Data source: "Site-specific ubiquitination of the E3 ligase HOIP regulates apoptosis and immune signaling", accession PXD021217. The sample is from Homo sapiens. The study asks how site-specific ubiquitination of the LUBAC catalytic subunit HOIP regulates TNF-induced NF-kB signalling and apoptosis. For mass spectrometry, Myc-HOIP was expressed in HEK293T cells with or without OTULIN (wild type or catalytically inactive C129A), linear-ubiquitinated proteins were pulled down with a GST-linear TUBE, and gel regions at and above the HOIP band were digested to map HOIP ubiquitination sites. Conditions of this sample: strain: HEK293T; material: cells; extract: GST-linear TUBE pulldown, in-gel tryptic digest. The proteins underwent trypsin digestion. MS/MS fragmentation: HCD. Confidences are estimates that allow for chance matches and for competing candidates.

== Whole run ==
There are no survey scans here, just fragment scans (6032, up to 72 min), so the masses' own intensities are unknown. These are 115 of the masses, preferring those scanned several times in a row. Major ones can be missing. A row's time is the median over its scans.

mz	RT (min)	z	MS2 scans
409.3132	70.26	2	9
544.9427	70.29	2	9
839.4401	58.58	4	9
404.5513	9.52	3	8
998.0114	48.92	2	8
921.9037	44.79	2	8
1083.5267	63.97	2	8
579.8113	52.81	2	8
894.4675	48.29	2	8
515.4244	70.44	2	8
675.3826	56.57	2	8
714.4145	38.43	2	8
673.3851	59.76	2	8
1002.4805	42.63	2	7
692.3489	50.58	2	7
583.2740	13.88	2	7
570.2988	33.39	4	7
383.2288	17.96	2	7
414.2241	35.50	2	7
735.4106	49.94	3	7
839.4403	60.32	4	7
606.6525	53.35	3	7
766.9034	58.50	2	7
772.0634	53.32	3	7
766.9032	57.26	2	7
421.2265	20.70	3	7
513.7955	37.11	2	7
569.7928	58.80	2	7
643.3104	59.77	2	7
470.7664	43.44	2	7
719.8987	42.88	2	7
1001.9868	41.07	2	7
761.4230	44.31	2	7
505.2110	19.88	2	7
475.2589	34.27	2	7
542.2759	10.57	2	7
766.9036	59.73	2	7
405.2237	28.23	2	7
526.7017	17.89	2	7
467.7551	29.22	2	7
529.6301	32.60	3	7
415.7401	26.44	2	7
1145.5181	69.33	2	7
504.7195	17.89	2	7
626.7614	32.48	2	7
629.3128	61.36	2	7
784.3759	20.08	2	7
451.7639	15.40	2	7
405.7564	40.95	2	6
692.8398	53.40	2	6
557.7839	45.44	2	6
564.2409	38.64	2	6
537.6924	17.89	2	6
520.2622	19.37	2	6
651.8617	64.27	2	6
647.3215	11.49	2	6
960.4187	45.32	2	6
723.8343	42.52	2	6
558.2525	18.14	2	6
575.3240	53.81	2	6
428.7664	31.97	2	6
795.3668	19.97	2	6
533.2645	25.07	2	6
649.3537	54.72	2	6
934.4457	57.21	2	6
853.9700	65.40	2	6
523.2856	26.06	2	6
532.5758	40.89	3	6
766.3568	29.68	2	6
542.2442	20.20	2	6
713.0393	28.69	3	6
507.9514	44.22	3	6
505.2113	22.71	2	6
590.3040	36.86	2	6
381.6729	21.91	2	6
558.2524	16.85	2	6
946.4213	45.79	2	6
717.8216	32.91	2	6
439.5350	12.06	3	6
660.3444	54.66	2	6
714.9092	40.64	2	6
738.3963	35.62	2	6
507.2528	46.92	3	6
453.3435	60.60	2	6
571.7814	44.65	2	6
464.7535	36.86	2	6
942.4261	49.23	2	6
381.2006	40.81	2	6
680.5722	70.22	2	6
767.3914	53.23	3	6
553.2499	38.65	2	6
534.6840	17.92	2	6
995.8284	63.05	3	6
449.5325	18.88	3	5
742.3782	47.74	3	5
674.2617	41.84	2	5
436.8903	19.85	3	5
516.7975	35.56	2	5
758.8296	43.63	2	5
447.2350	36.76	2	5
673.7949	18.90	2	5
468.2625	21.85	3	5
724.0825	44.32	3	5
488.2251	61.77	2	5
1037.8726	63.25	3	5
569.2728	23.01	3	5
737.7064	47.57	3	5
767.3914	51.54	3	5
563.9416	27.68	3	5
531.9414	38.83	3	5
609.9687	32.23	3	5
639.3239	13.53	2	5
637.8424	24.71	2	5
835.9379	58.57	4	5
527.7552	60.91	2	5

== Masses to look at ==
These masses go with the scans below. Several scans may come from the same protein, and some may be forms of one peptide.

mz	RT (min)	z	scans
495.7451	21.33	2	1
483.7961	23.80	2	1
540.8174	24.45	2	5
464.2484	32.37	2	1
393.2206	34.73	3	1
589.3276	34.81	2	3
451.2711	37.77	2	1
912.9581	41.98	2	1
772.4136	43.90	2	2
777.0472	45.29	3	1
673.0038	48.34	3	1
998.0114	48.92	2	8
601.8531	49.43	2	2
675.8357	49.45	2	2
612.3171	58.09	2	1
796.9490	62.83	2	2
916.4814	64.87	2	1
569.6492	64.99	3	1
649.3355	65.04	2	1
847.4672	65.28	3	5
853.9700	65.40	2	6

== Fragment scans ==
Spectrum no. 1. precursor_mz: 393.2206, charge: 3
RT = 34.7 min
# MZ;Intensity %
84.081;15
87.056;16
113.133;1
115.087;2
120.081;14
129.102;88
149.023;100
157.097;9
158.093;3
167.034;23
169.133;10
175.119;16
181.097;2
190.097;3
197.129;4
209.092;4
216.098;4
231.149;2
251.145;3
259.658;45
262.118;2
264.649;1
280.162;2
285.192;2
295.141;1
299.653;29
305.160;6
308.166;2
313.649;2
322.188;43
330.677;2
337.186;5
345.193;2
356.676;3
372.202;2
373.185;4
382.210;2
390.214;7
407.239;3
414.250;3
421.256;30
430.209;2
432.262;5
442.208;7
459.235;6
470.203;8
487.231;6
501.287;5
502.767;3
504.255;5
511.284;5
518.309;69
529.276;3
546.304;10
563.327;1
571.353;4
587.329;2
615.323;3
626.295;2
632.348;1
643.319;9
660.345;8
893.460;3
Fragment matches:
mz,ion
175.119,y1
322.188,y2
421.256,y3
518.309,y4
259.658,y4++
632.348,y5
893.460,y7
511.284,y8++
157.097,b2
285.192,b3
432.262,b4
546.304,b5
660.345,b6
330.677,b6++
158.093,y1-NH3
305.160,y2-NH3
501.287,y4-NH3
251.145,y4-NH3++
615.323,y5-NH3
308.166,y5-NH3++
502.767,y8-NH3++
414.250,b4-H2O
529.276,b5-NH3
264.649,b5-H2O++
643.319,b6-NH3
129.102,a2
169.133,int. PV-CO
197.129,int. PV
262.118,int. FN
390.214,int. KFN
504.255,int. KFNN
84.081,immonium K-NH3
87.056,immonium N
120.081,immonium F
Likeliest peptide: GVKFNNPVFR
Match probability: 99%
Source protein: E3 ubiquitin-protein ligase RNF31 (RNF31, Q96EP0)

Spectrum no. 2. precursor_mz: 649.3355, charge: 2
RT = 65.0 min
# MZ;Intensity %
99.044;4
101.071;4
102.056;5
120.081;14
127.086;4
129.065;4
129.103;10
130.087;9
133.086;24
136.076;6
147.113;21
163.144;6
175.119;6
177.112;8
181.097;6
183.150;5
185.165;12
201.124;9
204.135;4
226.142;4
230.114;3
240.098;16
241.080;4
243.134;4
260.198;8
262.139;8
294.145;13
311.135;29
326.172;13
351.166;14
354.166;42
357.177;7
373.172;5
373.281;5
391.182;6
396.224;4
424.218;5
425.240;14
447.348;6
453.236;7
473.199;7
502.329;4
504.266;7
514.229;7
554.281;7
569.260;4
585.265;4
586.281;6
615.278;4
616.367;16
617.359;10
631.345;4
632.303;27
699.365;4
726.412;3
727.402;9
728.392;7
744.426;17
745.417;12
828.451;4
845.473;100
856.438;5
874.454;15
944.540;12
Fragment matches:
mz,ion
147.113,y1
262.139,y2
391.182,y3
504.266,y4
874.454,y7
240.098,b2
311.135,b3
424.218,b4
129.103,y1-H2O
130.087,y1-NH3
373.172,y3-H2O
727.402,y6-H2O
856.438,y7-H2O
396.224,a4
101.071,immonium Q
102.056,immonium E
Likeliest peptide: (pyro)-QQALEQLLEDK
Match probability: 99%
Source protein: E3 ubiquitin-protein ligase RNF31 (RNF31, Q96EP0)

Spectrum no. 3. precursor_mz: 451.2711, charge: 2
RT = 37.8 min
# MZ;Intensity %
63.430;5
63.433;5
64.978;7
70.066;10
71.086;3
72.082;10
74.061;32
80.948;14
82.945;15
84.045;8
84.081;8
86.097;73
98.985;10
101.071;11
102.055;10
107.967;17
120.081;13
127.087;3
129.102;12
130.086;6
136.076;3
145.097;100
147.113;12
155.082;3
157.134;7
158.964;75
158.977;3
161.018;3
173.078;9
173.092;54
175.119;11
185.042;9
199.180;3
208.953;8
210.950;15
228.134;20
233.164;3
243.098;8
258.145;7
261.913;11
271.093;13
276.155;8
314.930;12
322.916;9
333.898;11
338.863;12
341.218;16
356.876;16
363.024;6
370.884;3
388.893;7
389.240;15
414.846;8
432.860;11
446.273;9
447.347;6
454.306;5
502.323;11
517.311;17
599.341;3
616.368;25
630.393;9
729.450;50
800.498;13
Fragment matches:
mz,ion
147.113,y1
276.155,y2
389.240,y3
502.323,y4
616.368,y5
729.450,y6
800.498,y7
173.092,b2
129.102,y1-H2O
130.086,y1-NH3
258.145,y2-H2O
599.341,y5-NH3
155.082,b2-H2O
74.061,a1
145.097,a2
228.134,int. LN
341.218,int. LNI
84.045,immonium E-H2O
84.081,immonium K-NH3
86.097,immonium L/I
102.055,immonium E
Likeliest peptide: TALNILEK
Match probability: 99%
Source protein: E3 ubiquitin-protein ligase RNF31 (RNF31, Q96EP0)

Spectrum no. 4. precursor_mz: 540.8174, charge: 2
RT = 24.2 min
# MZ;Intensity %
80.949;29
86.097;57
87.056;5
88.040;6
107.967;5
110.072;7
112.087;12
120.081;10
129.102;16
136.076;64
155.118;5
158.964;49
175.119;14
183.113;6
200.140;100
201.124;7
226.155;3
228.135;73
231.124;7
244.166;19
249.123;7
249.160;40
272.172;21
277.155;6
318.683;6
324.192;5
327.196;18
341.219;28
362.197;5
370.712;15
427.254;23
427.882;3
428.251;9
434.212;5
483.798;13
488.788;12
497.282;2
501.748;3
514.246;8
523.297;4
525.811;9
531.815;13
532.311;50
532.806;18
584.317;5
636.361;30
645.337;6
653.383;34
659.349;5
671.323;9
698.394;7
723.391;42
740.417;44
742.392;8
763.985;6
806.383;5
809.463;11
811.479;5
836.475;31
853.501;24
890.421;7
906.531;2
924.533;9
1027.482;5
Fragment matches:
mz,ion
175.119,y1
272.172,y2
653.383,y5
327.196,y5++
740.417,y6
370.712,y6++
853.501,y7
427.254,y7++
483.798,y8++
228.135,b2
341.219,b3
428.251,b4
809.463,b7
636.361,y5-NH3
318.683,y5-NH3++
723.391,y6-NH3
362.197,y6-NH3++
836.475,y7-NH3
324.192,b3-NH3
87.056,a1
200.140,a2
531.815,prec-H2O++
183.113,int. LS-H2O
201.124,int. LS
86.097,immonium L/I
112.087,immonium R-NH3
Likeliest peptide: NLLSPQRPR
Match probability: 99%
Source protein: E3 ubiquitin-protein ligase RNF31 (RNF31, Q96EP0)

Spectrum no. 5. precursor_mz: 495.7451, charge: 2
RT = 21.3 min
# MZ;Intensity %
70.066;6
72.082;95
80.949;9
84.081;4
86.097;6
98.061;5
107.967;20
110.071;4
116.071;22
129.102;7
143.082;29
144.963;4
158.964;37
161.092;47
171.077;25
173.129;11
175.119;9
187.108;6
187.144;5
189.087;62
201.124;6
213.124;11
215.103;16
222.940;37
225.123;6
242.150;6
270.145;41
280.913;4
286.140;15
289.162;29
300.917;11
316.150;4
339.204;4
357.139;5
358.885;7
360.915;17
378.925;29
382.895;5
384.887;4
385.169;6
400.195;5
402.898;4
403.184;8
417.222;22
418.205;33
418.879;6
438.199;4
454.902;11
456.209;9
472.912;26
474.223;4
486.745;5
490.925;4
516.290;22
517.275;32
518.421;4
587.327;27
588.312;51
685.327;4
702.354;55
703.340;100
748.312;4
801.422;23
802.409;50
Fragment matches:
mz,ion
175.119,y1
289.162,y3
418.205,y4
517.275,y5
588.312,y6
703.340,y7
802.409,y8
189.087,b2
403.184,b4
474.223,b5
400.195,y4-H2O
685.327,y7-H2O
171.077,b2-H2O
270.145,b3-H2O
385.169,b4-H2O
456.209,b5-H2O
161.092,a2
486.745,prec-H2O++
173.129,int. TV-CO
187.108,int. VD-CO
201.124,int. TV
215.103,int. VD
286.140,int. VDA
316.150,int. TVD
72.082,immonium V
Likeliest peptide: STVDAVQ(deam)GGR
Match probability: 95%
Source protein: E3 ubiquitin-protein ligase RNF31 (RNF31, Q96EP0)

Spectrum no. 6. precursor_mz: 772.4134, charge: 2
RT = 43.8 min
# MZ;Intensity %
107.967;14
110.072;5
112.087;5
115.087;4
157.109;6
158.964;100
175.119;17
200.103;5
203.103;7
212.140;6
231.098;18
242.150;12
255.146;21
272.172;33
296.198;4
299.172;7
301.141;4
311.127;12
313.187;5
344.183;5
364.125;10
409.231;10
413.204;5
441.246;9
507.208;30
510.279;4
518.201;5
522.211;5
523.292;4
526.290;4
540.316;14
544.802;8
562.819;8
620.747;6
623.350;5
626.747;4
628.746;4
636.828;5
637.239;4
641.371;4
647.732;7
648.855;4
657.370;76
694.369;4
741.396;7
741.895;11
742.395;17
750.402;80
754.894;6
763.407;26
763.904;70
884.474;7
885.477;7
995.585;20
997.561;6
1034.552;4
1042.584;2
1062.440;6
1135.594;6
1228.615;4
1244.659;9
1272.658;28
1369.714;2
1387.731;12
Fragment matches: no ion series assigned
Likeliest peptide: none found

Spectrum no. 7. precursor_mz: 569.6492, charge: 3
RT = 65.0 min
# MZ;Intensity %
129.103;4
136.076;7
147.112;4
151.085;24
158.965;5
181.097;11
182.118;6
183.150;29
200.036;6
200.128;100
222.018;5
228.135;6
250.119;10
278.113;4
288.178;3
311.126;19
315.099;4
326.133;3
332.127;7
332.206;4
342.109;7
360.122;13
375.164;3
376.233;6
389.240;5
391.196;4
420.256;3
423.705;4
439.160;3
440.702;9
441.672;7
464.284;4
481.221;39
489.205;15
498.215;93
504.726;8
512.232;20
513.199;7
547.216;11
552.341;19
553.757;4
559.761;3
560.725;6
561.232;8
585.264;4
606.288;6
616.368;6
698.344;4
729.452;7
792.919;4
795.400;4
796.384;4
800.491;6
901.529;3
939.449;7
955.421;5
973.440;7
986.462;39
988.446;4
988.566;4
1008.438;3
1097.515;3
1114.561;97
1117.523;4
Compared with scan 3, this peptide measures about 805.40 Da heavier. Shared peaks include scan 3's y1, y3, y5, y6 and y7.
Fragment matches:
mz,ion
147.112,y1
389.240,y3
616.368,y5
729.452,y6
800.491,y7
901.529,y8
988.566,y9
278.113,b2
391.196,b3
606.288,b5
129.103,y1-H2O
250.119,a2
136.076,immonium Y
Likeliest peptide: NYLNTLSTALNILEK
Match probability: 90%
Source protein: E3 ubiquitin-protein ligase RNF31 (RNF31, Q96EP0)

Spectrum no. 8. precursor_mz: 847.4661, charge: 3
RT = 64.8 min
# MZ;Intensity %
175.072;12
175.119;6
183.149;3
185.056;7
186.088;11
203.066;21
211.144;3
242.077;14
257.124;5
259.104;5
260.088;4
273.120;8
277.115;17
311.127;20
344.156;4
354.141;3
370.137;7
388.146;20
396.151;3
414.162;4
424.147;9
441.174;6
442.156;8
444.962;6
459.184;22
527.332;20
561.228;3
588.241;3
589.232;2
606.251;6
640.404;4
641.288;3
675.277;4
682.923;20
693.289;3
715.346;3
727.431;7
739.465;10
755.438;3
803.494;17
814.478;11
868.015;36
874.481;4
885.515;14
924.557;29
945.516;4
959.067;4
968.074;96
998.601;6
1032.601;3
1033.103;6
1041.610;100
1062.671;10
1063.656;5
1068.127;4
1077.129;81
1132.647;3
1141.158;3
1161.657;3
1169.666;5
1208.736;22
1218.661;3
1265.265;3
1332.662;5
Fragment matches:
mz,ion
175.119,y1
527.332,y5
814.478,y8
885.515,y9
998.601,y10
1208.736,y12
682.923,y13++
739.465,y14++
803.494,y15++
868.015,y16++
924.557,y17++
968.074,y18++
1041.610,y19++
1077.129,y20++
1141.158,y21++
1169.666,y22++
203.066,b2
260.088,b3
388.146,b4
459.184,b5
606.251,b6
693.289,b7
1332.662,b12
959.067,y18-H2O++
1032.601,y19-H2O++
1033.103,y19-NH3++
1068.127,y20-H2O++
1132.647,y21-NH3++
185.056,b2-H2O
242.077,b3-H2O
370.137,b4-H2O
441.174,b5-H2O
442.156,b5-NH3
588.241,b6-H2O
675.277,b7-H2O
175.072,a2
183.149,int. PL-CO
186.088,int. GQ
211.144,int. PL
257.124,int. GQA
273.120,int. SGQ
344.156,int. SGQA
Likeliest peptide: DSGQAFSLEQLRPLLASSLPLAAR
Match probability: 99%
Source protein: E3 ubiquitin-protein ligase RNF31 (RNF31, Q96EP0)

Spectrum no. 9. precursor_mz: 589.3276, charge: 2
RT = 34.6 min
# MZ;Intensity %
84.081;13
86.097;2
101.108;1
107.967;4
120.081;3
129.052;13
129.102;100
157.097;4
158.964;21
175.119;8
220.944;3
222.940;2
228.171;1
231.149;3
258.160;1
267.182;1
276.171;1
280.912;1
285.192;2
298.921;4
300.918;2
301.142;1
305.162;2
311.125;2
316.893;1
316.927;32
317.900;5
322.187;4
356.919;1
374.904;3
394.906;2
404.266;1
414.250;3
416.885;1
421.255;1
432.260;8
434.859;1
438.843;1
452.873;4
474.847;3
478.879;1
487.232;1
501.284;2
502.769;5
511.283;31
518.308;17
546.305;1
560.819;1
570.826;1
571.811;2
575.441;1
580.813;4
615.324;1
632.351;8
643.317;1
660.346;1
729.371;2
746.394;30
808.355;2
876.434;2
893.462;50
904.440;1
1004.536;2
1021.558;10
Same neutral mass as scan 1, in a different charge state and at about the same time. Shared peaks include scan 1's b6, y1, y2, y3, y4, y5, y7 and y8++.
Fragment matches:
mz,ion
175.119,y1
322.187,y2
421.255,y3
518.308,y4
632.351,y5
746.394,y6
893.462,y7
1021.558,y8
511.283,y8++
560.819,y9++
157.097,b2
285.192,b3
432.260,b4
546.305,b5
660.346,b6
305.162,y2-NH3
501.284,y4-NH3
615.324,y5-NH3
729.371,y6-NH3
876.434,y7-NH3
1004.536,y8-NH3
502.769,y8-NH3++
267.182,b3-H2O
414.250,b4-H2O
643.317,b6-NH3
129.102,a2
404.266,a4
580.813,prec-NH3++
228.171,int. VK
276.171,int. KF
84.081,immonium K-NH3
101.108,immonium K
120.081,immonium F
Likeliest peptide: GVKFNNPVFR
Match probability: 99%
Source protein: E3 ubiquitin-protein ligase RNF31 (RNF31, Q96EP0)

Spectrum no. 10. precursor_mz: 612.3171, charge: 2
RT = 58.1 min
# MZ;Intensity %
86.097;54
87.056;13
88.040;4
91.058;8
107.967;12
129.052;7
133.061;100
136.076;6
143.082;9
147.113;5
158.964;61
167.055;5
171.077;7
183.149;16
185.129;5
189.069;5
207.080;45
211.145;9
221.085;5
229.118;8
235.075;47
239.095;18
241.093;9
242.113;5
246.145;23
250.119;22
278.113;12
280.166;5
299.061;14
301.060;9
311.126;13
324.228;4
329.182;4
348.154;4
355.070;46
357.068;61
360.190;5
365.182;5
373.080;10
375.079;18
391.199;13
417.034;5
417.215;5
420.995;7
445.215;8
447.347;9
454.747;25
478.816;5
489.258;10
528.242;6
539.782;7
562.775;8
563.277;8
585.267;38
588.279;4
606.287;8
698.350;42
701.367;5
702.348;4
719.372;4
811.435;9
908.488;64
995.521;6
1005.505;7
Relative to scan 7, this peptide measures about 483.31 Da lighter. Shared peaks include scan 7's b2, b3 and b5. Moved by the same mass: that scan's y5 to 133.061 (y1 here), y6 to 246.145 (y2 here).
Fragment matches:
mz,ion
133.061,y1
246.145,y2
278.113,b2
391.199,b3
606.287,b5
719.372,b6
229.118,y2-NH3
588.279,b5-H2O
701.367,b6-H2O
702.348,b6-NH3
87.056,a1
250.119,a2
329.182,int. LNT
86.097,immonium L/I
136.076,immonium Y
Likeliest peptide: NYLNTLSTALN
Match probability: 99%
Source protein: E3 ubiquitin-protein ligase RNF31 (RNF31, Q96EP0)

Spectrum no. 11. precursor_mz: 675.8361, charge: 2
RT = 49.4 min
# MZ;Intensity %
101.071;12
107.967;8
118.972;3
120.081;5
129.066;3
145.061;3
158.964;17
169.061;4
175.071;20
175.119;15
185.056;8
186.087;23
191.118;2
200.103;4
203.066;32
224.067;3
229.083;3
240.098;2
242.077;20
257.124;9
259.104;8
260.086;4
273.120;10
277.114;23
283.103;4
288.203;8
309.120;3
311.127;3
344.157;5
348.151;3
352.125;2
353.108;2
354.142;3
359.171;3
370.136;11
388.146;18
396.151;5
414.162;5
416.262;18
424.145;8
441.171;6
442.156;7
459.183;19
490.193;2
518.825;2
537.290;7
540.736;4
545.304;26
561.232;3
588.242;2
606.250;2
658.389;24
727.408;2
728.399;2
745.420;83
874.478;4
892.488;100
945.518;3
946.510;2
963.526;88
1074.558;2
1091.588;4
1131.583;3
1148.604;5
Compared with scan 8, the neutral mass is about 1189.72 Da lighter. Shared peaks include that scan's b2, b3, b4, b5, b6 and y1.
Fragment matches:
mz,ion
175.119,y1
288.203,y2
416.262,y3
545.304,y4
658.389,y5
745.420,y6
892.488,y7
963.526,y8
1091.588,y9
1148.604,y10
203.066,b2
260.086,b3
388.146,b4
459.183,b5
606.250,b6
727.408,y6-H2O
728.399,y6-NH3
874.478,y7-H2O
945.518,y8-H2O
1074.558,y9-NH3
537.290,y9-H2O++
1131.583,y10-NH3
185.056,b2-H2O
242.077,b3-H2O
370.136,b4-H2O
441.171,b5-H2O
442.156,b5-NH3
588.242,b6-H2O
175.071,a2
145.061,int. SG
186.087,int. GQ
200.103,int. QA
257.124,int. GQA
273.120,int. SGQ
344.157,int. SGQA
101.071,immonium Q
120.081,immonium F
Likeliest peptide: DSGQAFSLEQLR
Match probability: 99%
Source protein: E3 ubiquitin-protein ligase RNF31 (RNF31, Q96EP0)

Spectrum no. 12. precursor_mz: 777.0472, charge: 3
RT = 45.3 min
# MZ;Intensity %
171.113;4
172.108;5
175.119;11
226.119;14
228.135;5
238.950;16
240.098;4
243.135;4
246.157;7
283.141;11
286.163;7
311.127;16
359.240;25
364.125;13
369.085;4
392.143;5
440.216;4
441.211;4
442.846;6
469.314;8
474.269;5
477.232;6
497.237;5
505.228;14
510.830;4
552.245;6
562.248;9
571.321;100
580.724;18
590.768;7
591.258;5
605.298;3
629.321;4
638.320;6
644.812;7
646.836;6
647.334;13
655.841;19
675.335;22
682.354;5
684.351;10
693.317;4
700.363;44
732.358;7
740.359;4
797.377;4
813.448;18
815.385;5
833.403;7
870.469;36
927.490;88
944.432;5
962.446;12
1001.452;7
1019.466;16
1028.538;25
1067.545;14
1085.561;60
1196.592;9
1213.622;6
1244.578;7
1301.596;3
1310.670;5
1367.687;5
Fragment matches:
mz,ion
175.119,y1
246.157,y2
359.240,y3
474.269,y4
571.321,y5
286.163,y5++
700.363,y6
813.448,y7
870.469,y8
927.490,y9
1028.538,y10
1085.561,y11
1213.622,y12
1310.670,y13
655.841,y13++
1367.687,y14
684.351,y14++
392.143,b4
505.228,b5
562.248,b6
675.335,b7
732.358,b8
833.403,b9
962.446,b10
1019.466,b11
1244.578,b13
1301.596,b14
815.385,b18++
682.354,y6-H2O
1067.545,y11-H2O
1196.592,y12-NH3
646.836,y13-H2O++
740.359,y15-NH3++
944.432,b10-H2O
1001.452,b11-H2O
693.317,b15-NH3++
477.232,a5
647.334,a7
171.113,int. GL
226.119,int. PQ
228.135,int. GLG
243.135,int. LE
283.141,int. GPQ
441.211,int. PQGTG
Likeliest peptide: GC[+45.9877]KGLGLGTEGPQGTGGLEPDLAR
Match probability: 90%
Source protein: E3 ubiquitin-protein ligase RNF31 (RNF31, Q96EP0)

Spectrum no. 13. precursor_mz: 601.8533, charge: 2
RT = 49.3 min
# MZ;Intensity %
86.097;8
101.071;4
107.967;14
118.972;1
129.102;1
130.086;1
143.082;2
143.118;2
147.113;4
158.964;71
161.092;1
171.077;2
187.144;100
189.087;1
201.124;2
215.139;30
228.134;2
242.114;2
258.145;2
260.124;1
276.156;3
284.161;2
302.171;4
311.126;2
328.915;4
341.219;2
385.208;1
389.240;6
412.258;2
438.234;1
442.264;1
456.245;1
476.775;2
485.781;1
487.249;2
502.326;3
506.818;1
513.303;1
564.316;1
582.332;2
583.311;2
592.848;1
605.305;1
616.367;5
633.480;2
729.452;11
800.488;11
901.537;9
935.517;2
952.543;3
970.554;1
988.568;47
Against scan 3, the neutral mass is about 301.16 Da heavier. The peaks in common include scan 3's y1, y2, y3, y4, y5, y6 and y7.
Fragment matches:
mz,ion
147.113,y1
276.156,y2
389.240,y3
502.326,y4
616.367,y5
729.452,y6
800.488,y7
901.537,y8
988.568,y9
215.139,b2
302.171,b3
129.102,y1-H2O
130.086,y1-NH3
258.145,y2-H2O
442.264,y8-H2O++
970.554,y9-H2O
485.781,y9-H2O++
284.161,b3-H2O
385.208,b4-H2O
456.245,b5-H2O
187.144,a2
592.848,prec-H2O++
161.092,int. ST-CO
171.077,int. ST-H2O
189.087,int. ST
201.124,int. LS
228.134,int. LN
242.114,int. STA-H2O
260.124,int. STA
341.219,int. LNI
412.258,int. ALNI
86.097,immonium L/I
Likeliest peptide: TLSTALNILEK
Match probability: 99%
Source protein: E3 ubiquitin-protein ligase RNF31 (RNF31, Q96EP0)

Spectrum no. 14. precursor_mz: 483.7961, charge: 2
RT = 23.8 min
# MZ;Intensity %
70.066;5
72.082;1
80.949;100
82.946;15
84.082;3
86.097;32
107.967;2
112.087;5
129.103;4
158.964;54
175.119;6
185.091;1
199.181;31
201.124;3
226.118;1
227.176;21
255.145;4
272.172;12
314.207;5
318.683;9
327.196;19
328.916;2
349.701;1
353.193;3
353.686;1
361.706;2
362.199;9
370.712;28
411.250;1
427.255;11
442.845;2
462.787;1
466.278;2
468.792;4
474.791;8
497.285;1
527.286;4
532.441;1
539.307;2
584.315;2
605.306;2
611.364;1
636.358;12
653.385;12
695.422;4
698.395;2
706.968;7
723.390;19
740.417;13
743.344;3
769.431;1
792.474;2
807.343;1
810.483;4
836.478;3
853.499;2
Relative to scan 4, the neutral mass is about 114.04 Da lighter. Shared peaks include that scan's y1, y2, y5, y5++, y6, y6++, y7 and y7++. Moved by the same mass: scan 4's b3 to 227.176 (b2 here), b4 to 314.207 (b3 here), b7 to 695.422 (b6 here).
Fragment matches:
mz,ion
175.119,y1
272.172,y2
653.385,y5
327.196,y5++
740.417,y6
370.712,y6++
853.499,y7
427.255,y7++
227.176,b2
314.207,b3
695.422,b6
792.474,b7
255.145,y2-NH3
411.250,y3-NH3
539.307,y4-NH3
636.358,y5-NH3
318.683,y5-NH3++
723.390,y6-NH3
361.706,y6-H2O++
362.199,y6-NH3++
836.478,y7-NH3
199.181,a2
474.791,prec-H2O++
185.091,int. SP
201.124,int. LS
226.118,int. PQ
70.066,immonium P
86.097,immonium L/I
112.087,immonium R-NH3
Likeliest peptide: LLSPQRPR
Match probability: 98%
Source protein: E3 ubiquitin-protein ligase RNF31 (RNF31, Q96EP0)

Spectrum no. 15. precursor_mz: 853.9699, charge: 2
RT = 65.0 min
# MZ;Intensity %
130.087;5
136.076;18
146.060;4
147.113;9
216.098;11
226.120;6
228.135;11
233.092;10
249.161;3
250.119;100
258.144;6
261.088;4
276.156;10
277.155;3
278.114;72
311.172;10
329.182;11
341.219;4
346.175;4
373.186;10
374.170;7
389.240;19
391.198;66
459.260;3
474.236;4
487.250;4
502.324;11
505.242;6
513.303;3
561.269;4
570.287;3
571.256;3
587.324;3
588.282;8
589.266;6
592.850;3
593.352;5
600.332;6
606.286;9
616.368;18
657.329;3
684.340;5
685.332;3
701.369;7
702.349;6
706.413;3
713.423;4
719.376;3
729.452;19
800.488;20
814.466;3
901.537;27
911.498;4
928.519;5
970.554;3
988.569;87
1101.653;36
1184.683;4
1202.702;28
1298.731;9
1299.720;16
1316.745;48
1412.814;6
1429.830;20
The same neutral mass as scan 7, in a different charge state and at about the same time. Shared peaks include scan 7's b5, y1, y3, y5, y6, y7, y8 and y9.
Fragment matches:
mz,ion
147.113,y1
276.156,y2
389.240,y3
502.324,y4
616.368,y5
729.452,y6
800.488,y7
901.537,y8
988.569,y9
1101.653,y10
1202.702,y11
1316.745,y12
1429.830,y13
278.114,b2
391.198,b3
505.242,b4
606.286,b5
719.376,b6
130.087,y1-NH3
258.144,y2-H2O
970.554,y9-H2O
1184.683,y11-H2O
592.850,y11-H2O++
1298.731,y12-H2O
1299.720,y12-NH3
1412.814,y13-NH3
706.413,y13-H2O++
261.088,b2-NH3
373.186,b3-H2O
374.170,b3-NH3
588.282,b5-H2O
589.266,b5-NH3
701.369,b6-H2O
702.349,b6-NH3
250.119,a2
216.098,int. NT
228.135,int. LN
249.161,int. YL-CO
277.155,int. YL
311.172,int. LNT-H2O
329.182,int. LNT
341.219,int. LNI
136.076,immonium Y
593.352,y11-H2O++ iso1
Likeliest peptide: NYLNTLSTALNILEK
Match probability: 99%
Source protein: E3 ubiquitin-protein ligase RNF31 (RNF31, Q96EP0)

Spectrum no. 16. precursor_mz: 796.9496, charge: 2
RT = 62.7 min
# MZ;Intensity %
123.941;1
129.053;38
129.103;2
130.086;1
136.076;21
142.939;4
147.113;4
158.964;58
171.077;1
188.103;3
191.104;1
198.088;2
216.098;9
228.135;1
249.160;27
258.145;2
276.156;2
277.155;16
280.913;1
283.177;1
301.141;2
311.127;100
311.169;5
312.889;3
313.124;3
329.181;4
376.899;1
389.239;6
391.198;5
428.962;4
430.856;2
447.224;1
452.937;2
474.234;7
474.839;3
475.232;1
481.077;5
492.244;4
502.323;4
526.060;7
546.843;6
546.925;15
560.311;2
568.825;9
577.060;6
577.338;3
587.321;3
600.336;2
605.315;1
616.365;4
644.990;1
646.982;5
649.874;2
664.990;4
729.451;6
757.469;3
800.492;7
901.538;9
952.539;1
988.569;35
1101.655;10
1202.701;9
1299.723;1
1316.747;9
Against scan 15, the neutral mass is about 114.04 Da lighter. The peaks in common include scan 15's y5, y6, y7, y8, y9, y10, y11 and y12. Moved by the same mass: scan 15's b3 to 277.155 (b2 here), b4 to 391.198 (b3 here), b5 to 492.244 (b4 here).
Fragment matches:
mz,ion
147.113,y1
276.156,y2
389.239,y3
502.323,y4
616.365,y5
729.451,y6
800.492,y7
901.538,y8
988.569,y9
1101.655,y10
1202.701,y11
1316.747,y12
277.155,b2
391.198,b3
492.244,b4
129.103,y1-H2O
130.086,y1-NH3
258.145,y2-H2O
649.874,y12-H2O++
474.234,b4-H2O
587.321,b5-H2O
1299.723,b12-H2O
249.160,a2
329.181,int. LNT
136.076,immonium Y
Likeliest peptide: YLNTLSTALNILEK
Match probability: 99%
Source protein: E3 ubiquitin-protein ligase RNF31 (RNF31, Q96EP0)

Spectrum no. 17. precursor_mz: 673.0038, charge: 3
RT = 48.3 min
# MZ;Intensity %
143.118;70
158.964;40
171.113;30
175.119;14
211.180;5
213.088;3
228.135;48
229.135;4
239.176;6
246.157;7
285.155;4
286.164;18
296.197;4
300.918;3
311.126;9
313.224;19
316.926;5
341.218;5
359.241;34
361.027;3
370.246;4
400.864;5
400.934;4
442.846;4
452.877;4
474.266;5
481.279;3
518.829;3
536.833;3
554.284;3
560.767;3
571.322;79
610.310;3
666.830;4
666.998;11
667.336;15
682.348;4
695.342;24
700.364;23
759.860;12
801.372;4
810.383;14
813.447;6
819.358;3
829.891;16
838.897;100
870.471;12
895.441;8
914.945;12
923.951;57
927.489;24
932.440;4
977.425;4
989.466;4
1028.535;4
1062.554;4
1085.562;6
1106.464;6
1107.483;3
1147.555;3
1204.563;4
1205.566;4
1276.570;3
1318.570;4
Fragment matches: no ion series assigned
Likeliest peptide: no reliable match

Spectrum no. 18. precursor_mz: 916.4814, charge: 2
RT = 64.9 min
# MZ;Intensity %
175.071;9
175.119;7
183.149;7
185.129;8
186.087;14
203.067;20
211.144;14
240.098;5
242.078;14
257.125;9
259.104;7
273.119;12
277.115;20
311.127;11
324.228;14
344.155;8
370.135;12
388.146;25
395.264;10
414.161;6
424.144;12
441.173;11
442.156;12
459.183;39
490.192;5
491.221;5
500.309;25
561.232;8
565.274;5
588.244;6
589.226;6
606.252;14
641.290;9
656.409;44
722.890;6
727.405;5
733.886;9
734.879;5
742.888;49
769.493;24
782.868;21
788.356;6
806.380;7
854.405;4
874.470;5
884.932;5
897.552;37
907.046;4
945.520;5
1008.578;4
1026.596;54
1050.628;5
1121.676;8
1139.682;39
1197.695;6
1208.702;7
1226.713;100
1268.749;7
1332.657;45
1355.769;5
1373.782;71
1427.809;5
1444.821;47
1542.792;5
Compared with scan 11, this peptide measures about 481.29 Da heavier. Shared peaks include scan 11's b2, b4, b5 and b6. Moved by the same mass: scan 11's y1 to 656.409 (y6 here), y2 to 769.493 (y7 here), y3 to 897.552 (y8 here), y4 to 1026.596 (y9 here), y5 to 1139.682 (y10 here).
Fragment matches:
mz,ion
500.309,y5
656.409,y6
769.493,y7
897.552,y8
1026.596,y9
1139.682,y10
1226.713,y11
1373.782,y12
1444.821,y13
203.067,b2
388.146,b4
459.183,b5
606.252,b6
1332.657,b12
1542.792,b14
1008.578,y9-H2O
1121.676,y10-H2O
1208.702,y11-H2O
1355.769,y12-H2O
242.078,b3-H2O
370.135,b4-H2O
441.173,b5-H2O
442.156,b5-NH3
588.244,b6-H2O
589.226,b6-NH3
788.356,b8-H2O
175.071,a2
183.149,int. PL-CO
185.129,int. LA
186.087,int. GQ
211.144,int. PL
257.125,int. GQA
273.119,int. SGQ
324.228,int. PLL
344.155,int. SGQA
395.264,int. PLLA
Likeliest peptide: DSGQAFSLEQLRPLLAS
Match probability: 99%
Source protein: E3 ubiquitin-protein ligase RNF31 (RNF31, Q96EP0)

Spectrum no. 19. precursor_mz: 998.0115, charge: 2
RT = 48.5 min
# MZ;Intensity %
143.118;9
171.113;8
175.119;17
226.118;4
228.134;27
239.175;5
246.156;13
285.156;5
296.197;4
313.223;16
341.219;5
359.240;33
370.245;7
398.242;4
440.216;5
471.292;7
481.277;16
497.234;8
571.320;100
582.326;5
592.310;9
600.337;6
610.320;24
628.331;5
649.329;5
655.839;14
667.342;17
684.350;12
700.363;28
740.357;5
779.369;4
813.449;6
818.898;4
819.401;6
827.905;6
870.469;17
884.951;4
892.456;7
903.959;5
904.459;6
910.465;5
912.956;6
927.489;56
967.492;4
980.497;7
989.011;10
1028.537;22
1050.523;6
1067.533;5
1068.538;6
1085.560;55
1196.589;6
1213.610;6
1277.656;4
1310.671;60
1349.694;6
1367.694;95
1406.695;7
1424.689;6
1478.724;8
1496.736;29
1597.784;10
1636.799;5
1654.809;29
Relative to scan 12, this peptide measures about 334.11 Da lighter. The peaks in common include scan 12's y9, y10, y11, y12, y13, y13++, y14 and y14++. Shifted by that mass: that scan's b5 to 171.113 (b2 here), b6 to 228.134 (b3 here), b7 to 341.219 (b4 here), b8 to 398.242 (b5 here), b10 to 628.331 (b7 here).
Fragment matches:
mz,ion
175.119,y1
246.156,y2
359.240,y3
571.320,y5
700.363,y6
813.449,y7
870.469,y8
927.489,y9
1028.537,y10
1085.560,y11
1213.610,y12
1310.671,y13
655.839,y13++
1367.694,y14
684.350,y14++
1496.736,y15
1597.784,y16
1654.809,y17
827.905,y17++
912.956,y19++
171.113,b2
228.134,b3
341.219,b4
398.242,b5
628.331,b7
910.465,b10
967.492,b11
1068.538,b12
1196.589,y12-NH3
1478.724,y15-H2O
740.357,y15-NH3++
818.898,y17-H2O++
903.959,y19-H2O++
481.277,b6-H2O
610.320,b7-H2O
667.342,b8-H2O
892.456,b10-H2O
1050.523,b12-H2O
1277.656,b15-H2O
1406.695,b16-H2O
143.118,a2
313.223,a4
370.245,a5
600.337,a7
989.011,prec-H2O++
226.118,int. PQ
819.401,y17-H2O++ iso1
904.459,y19-H2O++ iso1
Likeliest peptide: GLGLGTEGPQGTGGLEPDLAR
Match probability: 99%
Source protein: E3 ubiquitin-protein ligase RNF31 (RNF31, Q96EP0)

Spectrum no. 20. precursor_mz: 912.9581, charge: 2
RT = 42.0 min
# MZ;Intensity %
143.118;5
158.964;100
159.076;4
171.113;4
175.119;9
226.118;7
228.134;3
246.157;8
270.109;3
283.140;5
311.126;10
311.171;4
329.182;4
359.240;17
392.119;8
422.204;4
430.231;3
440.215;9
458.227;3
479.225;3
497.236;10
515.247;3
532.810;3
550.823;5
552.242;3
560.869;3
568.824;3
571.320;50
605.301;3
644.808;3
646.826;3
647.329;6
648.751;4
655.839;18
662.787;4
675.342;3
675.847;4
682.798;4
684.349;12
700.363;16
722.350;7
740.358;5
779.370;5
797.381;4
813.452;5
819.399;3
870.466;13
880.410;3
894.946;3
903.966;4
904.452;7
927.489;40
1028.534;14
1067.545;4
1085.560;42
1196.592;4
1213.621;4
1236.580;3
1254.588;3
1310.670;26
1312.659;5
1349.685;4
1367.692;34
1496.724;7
Compared with scan 19, the neutral mass is about 170.11 Da lighter. Shared peaks include that scan's y10, y11, y12, y13, y13++, y14, y14++ and y15. Shifted by that mass: that scan's b7 to 458.227 (b5 here), b10 to 740.358 (b8 here), b11 to 797.381 (b9 here).
Fragment matches:
mz,ion
175.119,y1
246.157,y2
359.240,y3
571.320,y5
700.363,y6
813.452,y7
870.466,y8
927.489,y9
1028.534,y10
1085.560,y11
1213.621,y12
1310.670,y13
655.839,y13++
1367.692,y14
684.349,y14++
1496.724,y15
171.113,b2
228.134,b3
329.182,b4
458.227,b5
515.247,b6
740.358,b8
797.381,b9
1254.588,b14
1067.545,y11-H2O
1196.592,y12-NH3
647.329,y13-NH3++
1349.685,y14-H2O
675.342,y14-H2O++
819.399,y17-NH3++
311.171,b4-H2O
440.215,b5-H2O
497.236,b6-H2O
722.350,b8-H2O
779.370,b9-H2O
880.410,b10-H2O
1236.580,b14-H2O
143.118,a2
430.231,a5
904.452,prec-NH3++
159.076,int. GT
226.118,int. PQ
283.140,int. GPQ
675.847,y14-H2O++ iso1
Likeliest peptide: GLGTEGPQGTGGLEPDLAR
Match probability: 99%
Source protein: E3 ubiquitin-protein ligase RNF31 (RNF31, Q96EP0)

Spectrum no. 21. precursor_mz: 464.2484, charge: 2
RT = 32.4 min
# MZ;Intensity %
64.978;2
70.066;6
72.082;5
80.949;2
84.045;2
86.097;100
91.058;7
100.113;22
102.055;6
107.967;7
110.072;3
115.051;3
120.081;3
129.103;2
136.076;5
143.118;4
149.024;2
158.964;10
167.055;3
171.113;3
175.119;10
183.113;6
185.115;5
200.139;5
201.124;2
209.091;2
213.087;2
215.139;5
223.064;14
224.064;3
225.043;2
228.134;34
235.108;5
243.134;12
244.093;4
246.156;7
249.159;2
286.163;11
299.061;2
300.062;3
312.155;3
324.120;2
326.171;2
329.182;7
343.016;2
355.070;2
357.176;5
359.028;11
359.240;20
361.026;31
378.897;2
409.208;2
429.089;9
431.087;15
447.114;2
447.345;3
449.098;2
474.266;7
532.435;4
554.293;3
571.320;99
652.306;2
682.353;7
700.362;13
Against scan 20, this peptide measures about 897.42 Da lighter. The peaks in common include scan 20's y1, y2, y3, y5 and y6. Shifted by that mass: scan 20's b14 to 357.176 (b4 here).
Fragment matches:
mz,ion
175.119,y1
246.156,y2
359.240,y3
474.266,y4
571.320,y5
286.163,y5++
700.362,y6
115.051,b2
228.134,b3
357.176,b4
554.293,y5-NH3
200.139,a3
329.182,a4
143.118,int. GL-CO
171.113,int. GL
213.087,int. PD
215.139,int. LE-CO
243.134,int. LE
326.171,int. PDL
70.066,immonium P
84.045,immonium E-H2O
86.097,immonium L/I
102.055,immonium E
Likeliest peptide: GGLEPDLAR
Match probability: 99%
Source protein: E3 ubiquitin-protein ligase RNF31 (RNF31, Q96EP0)

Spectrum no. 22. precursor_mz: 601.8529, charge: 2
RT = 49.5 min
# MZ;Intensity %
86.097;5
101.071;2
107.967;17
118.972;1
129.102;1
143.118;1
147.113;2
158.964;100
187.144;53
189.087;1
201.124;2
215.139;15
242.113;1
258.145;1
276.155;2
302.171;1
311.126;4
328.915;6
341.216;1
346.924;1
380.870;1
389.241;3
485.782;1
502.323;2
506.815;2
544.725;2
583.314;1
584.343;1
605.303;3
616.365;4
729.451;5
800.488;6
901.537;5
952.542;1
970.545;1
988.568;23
Same precursor as scan 13 and at about the same time. The peaks in common include that scan's y2, y3, y4, y5, y6, y7, y8 and y9.
Fragment matches:
mz,ion
147.113,y1
276.155,y2
389.241,y3
502.323,y4
616.365,y5
729.451,y6
800.488,y7
901.537,y8
988.568,y9
215.139,b2
302.171,b3
129.102,y1-H2O
258.145,y2-H2O
485.782,y9-H2O++
187.144,a2
189.087,int. ST
201.124,int. LS
341.216,int. LNI
86.097,immonium L/I
Likeliest peptide: TLSTALNILEK
Match probability: 99%
Source protein: E3 ubiquitin-protein ligase RNF31 (RNF31, Q96EP0)

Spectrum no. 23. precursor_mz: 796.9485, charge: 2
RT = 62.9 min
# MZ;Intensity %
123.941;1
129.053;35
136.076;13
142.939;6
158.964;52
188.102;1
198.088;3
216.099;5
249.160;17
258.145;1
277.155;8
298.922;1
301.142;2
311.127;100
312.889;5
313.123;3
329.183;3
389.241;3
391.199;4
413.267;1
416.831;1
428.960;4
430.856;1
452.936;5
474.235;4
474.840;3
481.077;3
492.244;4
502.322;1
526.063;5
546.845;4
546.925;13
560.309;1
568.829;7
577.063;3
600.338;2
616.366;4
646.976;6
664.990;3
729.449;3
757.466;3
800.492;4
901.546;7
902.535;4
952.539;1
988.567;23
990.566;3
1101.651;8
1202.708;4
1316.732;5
Same precursor as scan 16 and at about the same time. Recurring here: that scan's y5, y6, y7, y8, y9, y10, y11 and y12.
Fragment matches:
mz,ion
389.241,y3
502.322,y4
616.366,y5
729.449,y6
800.492,y7
901.546,y8
988.567,y9
1101.651,y10
1202.708,y11
1316.732,y12
277.155,b2
391.199,b3
492.244,b4
258.145,y2-H2O
474.235,b4-H2O
249.160,a2
329.183,int. LNT
136.076,immonium Y
Likeliest peptide: YLNTLSTALNILEK
Match probability: 99%
Source protein: E3 ubiquitin-protein ligase RNF31 (RNF31, Q96EP0)

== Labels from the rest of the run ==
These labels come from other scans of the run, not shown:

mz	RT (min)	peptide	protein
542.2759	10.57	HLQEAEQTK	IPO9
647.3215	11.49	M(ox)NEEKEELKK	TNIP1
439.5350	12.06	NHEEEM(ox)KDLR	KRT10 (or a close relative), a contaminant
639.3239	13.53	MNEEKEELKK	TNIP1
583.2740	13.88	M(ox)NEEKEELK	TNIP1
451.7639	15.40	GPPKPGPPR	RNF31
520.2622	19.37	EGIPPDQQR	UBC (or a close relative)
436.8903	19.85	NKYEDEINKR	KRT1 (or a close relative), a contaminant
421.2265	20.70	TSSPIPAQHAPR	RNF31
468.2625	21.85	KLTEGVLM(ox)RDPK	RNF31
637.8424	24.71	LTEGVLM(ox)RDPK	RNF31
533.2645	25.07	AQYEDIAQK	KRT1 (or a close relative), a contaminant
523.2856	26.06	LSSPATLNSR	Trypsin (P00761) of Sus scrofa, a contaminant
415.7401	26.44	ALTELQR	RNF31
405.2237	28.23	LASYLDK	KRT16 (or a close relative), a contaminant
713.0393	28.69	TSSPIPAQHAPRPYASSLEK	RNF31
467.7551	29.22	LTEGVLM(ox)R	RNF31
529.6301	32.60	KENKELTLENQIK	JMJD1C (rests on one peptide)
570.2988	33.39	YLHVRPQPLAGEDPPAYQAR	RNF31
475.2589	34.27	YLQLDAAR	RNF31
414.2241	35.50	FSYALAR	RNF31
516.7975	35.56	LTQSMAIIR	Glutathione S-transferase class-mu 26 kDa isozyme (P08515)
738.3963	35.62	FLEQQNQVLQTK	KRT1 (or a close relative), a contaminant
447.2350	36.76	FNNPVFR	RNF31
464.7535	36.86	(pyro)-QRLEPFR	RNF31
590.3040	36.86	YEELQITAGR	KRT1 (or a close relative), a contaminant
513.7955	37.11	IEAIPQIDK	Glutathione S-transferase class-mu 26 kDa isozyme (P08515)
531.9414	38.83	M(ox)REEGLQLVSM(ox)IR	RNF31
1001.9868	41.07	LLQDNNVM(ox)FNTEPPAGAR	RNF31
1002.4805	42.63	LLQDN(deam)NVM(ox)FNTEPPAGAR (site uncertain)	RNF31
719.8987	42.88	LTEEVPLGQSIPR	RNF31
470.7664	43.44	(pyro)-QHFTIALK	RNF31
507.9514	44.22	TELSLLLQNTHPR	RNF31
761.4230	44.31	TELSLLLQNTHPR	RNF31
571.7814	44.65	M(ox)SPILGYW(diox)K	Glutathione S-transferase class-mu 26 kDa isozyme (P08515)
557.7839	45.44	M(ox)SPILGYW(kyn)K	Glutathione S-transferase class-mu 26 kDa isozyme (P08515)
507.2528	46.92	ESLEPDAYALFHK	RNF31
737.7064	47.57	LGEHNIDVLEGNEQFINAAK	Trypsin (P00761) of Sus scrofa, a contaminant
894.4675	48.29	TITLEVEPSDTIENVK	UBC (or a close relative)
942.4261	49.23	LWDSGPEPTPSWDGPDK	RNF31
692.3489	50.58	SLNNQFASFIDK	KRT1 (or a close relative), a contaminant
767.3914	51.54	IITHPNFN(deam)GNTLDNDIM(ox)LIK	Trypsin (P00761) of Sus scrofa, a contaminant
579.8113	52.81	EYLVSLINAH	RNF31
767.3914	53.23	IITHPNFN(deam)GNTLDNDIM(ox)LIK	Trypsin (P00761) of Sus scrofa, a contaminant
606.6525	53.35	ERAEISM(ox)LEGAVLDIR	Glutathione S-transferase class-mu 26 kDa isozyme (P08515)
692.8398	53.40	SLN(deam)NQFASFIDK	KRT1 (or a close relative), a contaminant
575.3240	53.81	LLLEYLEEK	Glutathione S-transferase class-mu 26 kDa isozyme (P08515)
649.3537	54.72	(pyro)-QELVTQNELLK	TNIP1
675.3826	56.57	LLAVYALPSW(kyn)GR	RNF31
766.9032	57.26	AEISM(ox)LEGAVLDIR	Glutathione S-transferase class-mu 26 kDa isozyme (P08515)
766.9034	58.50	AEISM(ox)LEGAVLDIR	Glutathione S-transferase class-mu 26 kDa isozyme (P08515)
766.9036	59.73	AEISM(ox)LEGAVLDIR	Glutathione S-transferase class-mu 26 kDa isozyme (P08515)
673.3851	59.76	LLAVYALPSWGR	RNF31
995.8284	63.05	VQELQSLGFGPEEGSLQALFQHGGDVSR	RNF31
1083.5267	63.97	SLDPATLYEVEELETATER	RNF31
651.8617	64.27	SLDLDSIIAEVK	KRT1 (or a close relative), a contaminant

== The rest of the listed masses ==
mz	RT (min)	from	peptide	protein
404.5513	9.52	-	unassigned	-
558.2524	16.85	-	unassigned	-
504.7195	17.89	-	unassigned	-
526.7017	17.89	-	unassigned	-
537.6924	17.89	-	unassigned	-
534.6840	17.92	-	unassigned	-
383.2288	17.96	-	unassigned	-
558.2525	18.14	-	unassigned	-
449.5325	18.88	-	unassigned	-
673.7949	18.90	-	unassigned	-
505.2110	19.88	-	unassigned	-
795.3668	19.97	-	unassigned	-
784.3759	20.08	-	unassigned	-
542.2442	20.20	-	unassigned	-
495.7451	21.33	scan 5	STVDAVQ(deam)GGR	RNF31
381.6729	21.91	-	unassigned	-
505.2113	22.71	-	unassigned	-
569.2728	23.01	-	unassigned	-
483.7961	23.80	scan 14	LLSPQRPR	RNF31
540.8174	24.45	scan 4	NLLSPQRPR	RNF31
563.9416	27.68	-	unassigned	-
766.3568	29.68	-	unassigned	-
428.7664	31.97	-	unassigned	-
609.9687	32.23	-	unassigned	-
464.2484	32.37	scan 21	GGLEPDLAR	RNF31
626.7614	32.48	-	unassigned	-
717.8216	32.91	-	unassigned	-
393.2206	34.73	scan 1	GVKFNNPVFR	RNF31
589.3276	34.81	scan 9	GVKFNNPVFR	RNF31
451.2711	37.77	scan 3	TALNILEK	RNF31
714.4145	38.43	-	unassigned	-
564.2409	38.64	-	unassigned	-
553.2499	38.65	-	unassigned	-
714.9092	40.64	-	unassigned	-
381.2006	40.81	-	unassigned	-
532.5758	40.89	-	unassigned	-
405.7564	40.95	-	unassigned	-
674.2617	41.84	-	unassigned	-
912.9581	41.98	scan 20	GLGTEGPQGTGGLEPDLAR	RNF31
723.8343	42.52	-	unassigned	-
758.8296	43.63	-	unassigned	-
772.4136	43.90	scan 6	unassigned	-
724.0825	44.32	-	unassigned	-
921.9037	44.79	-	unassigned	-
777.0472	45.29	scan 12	GC[+45.9877]KGLGLGTEGPQGTGGLEPDLAR	RNF31
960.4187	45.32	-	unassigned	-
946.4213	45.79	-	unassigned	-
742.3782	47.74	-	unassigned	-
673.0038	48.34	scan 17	unassigned	-
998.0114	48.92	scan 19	GLGLGTEGPQGTGGLEPDLAR	RNF31
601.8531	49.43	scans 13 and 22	TLSTALNILEK	RNF31
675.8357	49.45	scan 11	DSGQAFSLEQLR	RNF31
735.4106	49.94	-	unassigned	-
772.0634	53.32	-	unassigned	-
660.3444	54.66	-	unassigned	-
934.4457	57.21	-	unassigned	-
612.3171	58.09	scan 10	NYLNTLSTALN	RNF31
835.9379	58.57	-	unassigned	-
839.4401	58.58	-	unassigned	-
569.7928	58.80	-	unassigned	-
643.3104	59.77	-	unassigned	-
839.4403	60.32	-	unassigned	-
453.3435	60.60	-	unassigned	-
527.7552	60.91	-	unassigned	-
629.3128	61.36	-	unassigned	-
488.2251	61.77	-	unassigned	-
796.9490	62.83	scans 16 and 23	YLNTLSTALNILEK	RNF31
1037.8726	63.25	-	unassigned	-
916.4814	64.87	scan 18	DSGQAFSLEQLRPLLAS	RNF31
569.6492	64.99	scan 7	NYLNTLSTALNILEK	RNF31
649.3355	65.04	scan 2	(pyro)-QQALEQLLEDK	RNF31
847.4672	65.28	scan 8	DSGQAFSLEQLRPLLASSLPLAAR	RNF31
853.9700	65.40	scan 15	NYLNTLSTALNILEK	RNF31
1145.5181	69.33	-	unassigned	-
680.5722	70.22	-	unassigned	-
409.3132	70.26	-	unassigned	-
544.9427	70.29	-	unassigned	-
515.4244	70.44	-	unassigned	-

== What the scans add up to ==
- Scans 1, 2, 3, 4, 5, 7, 8, 9, 10, 11, 12, 13, 14, 15, 16, 18, 19, 20, 21, 22 and 23: 17 peptides of E3 ubiquitin-protein ligase RNF31 (RNF31, Q96EP0). These scans cover residues 24-47, 67-81, 85-93, 97-116, 171-181 and 328-351 of its 1072 residues.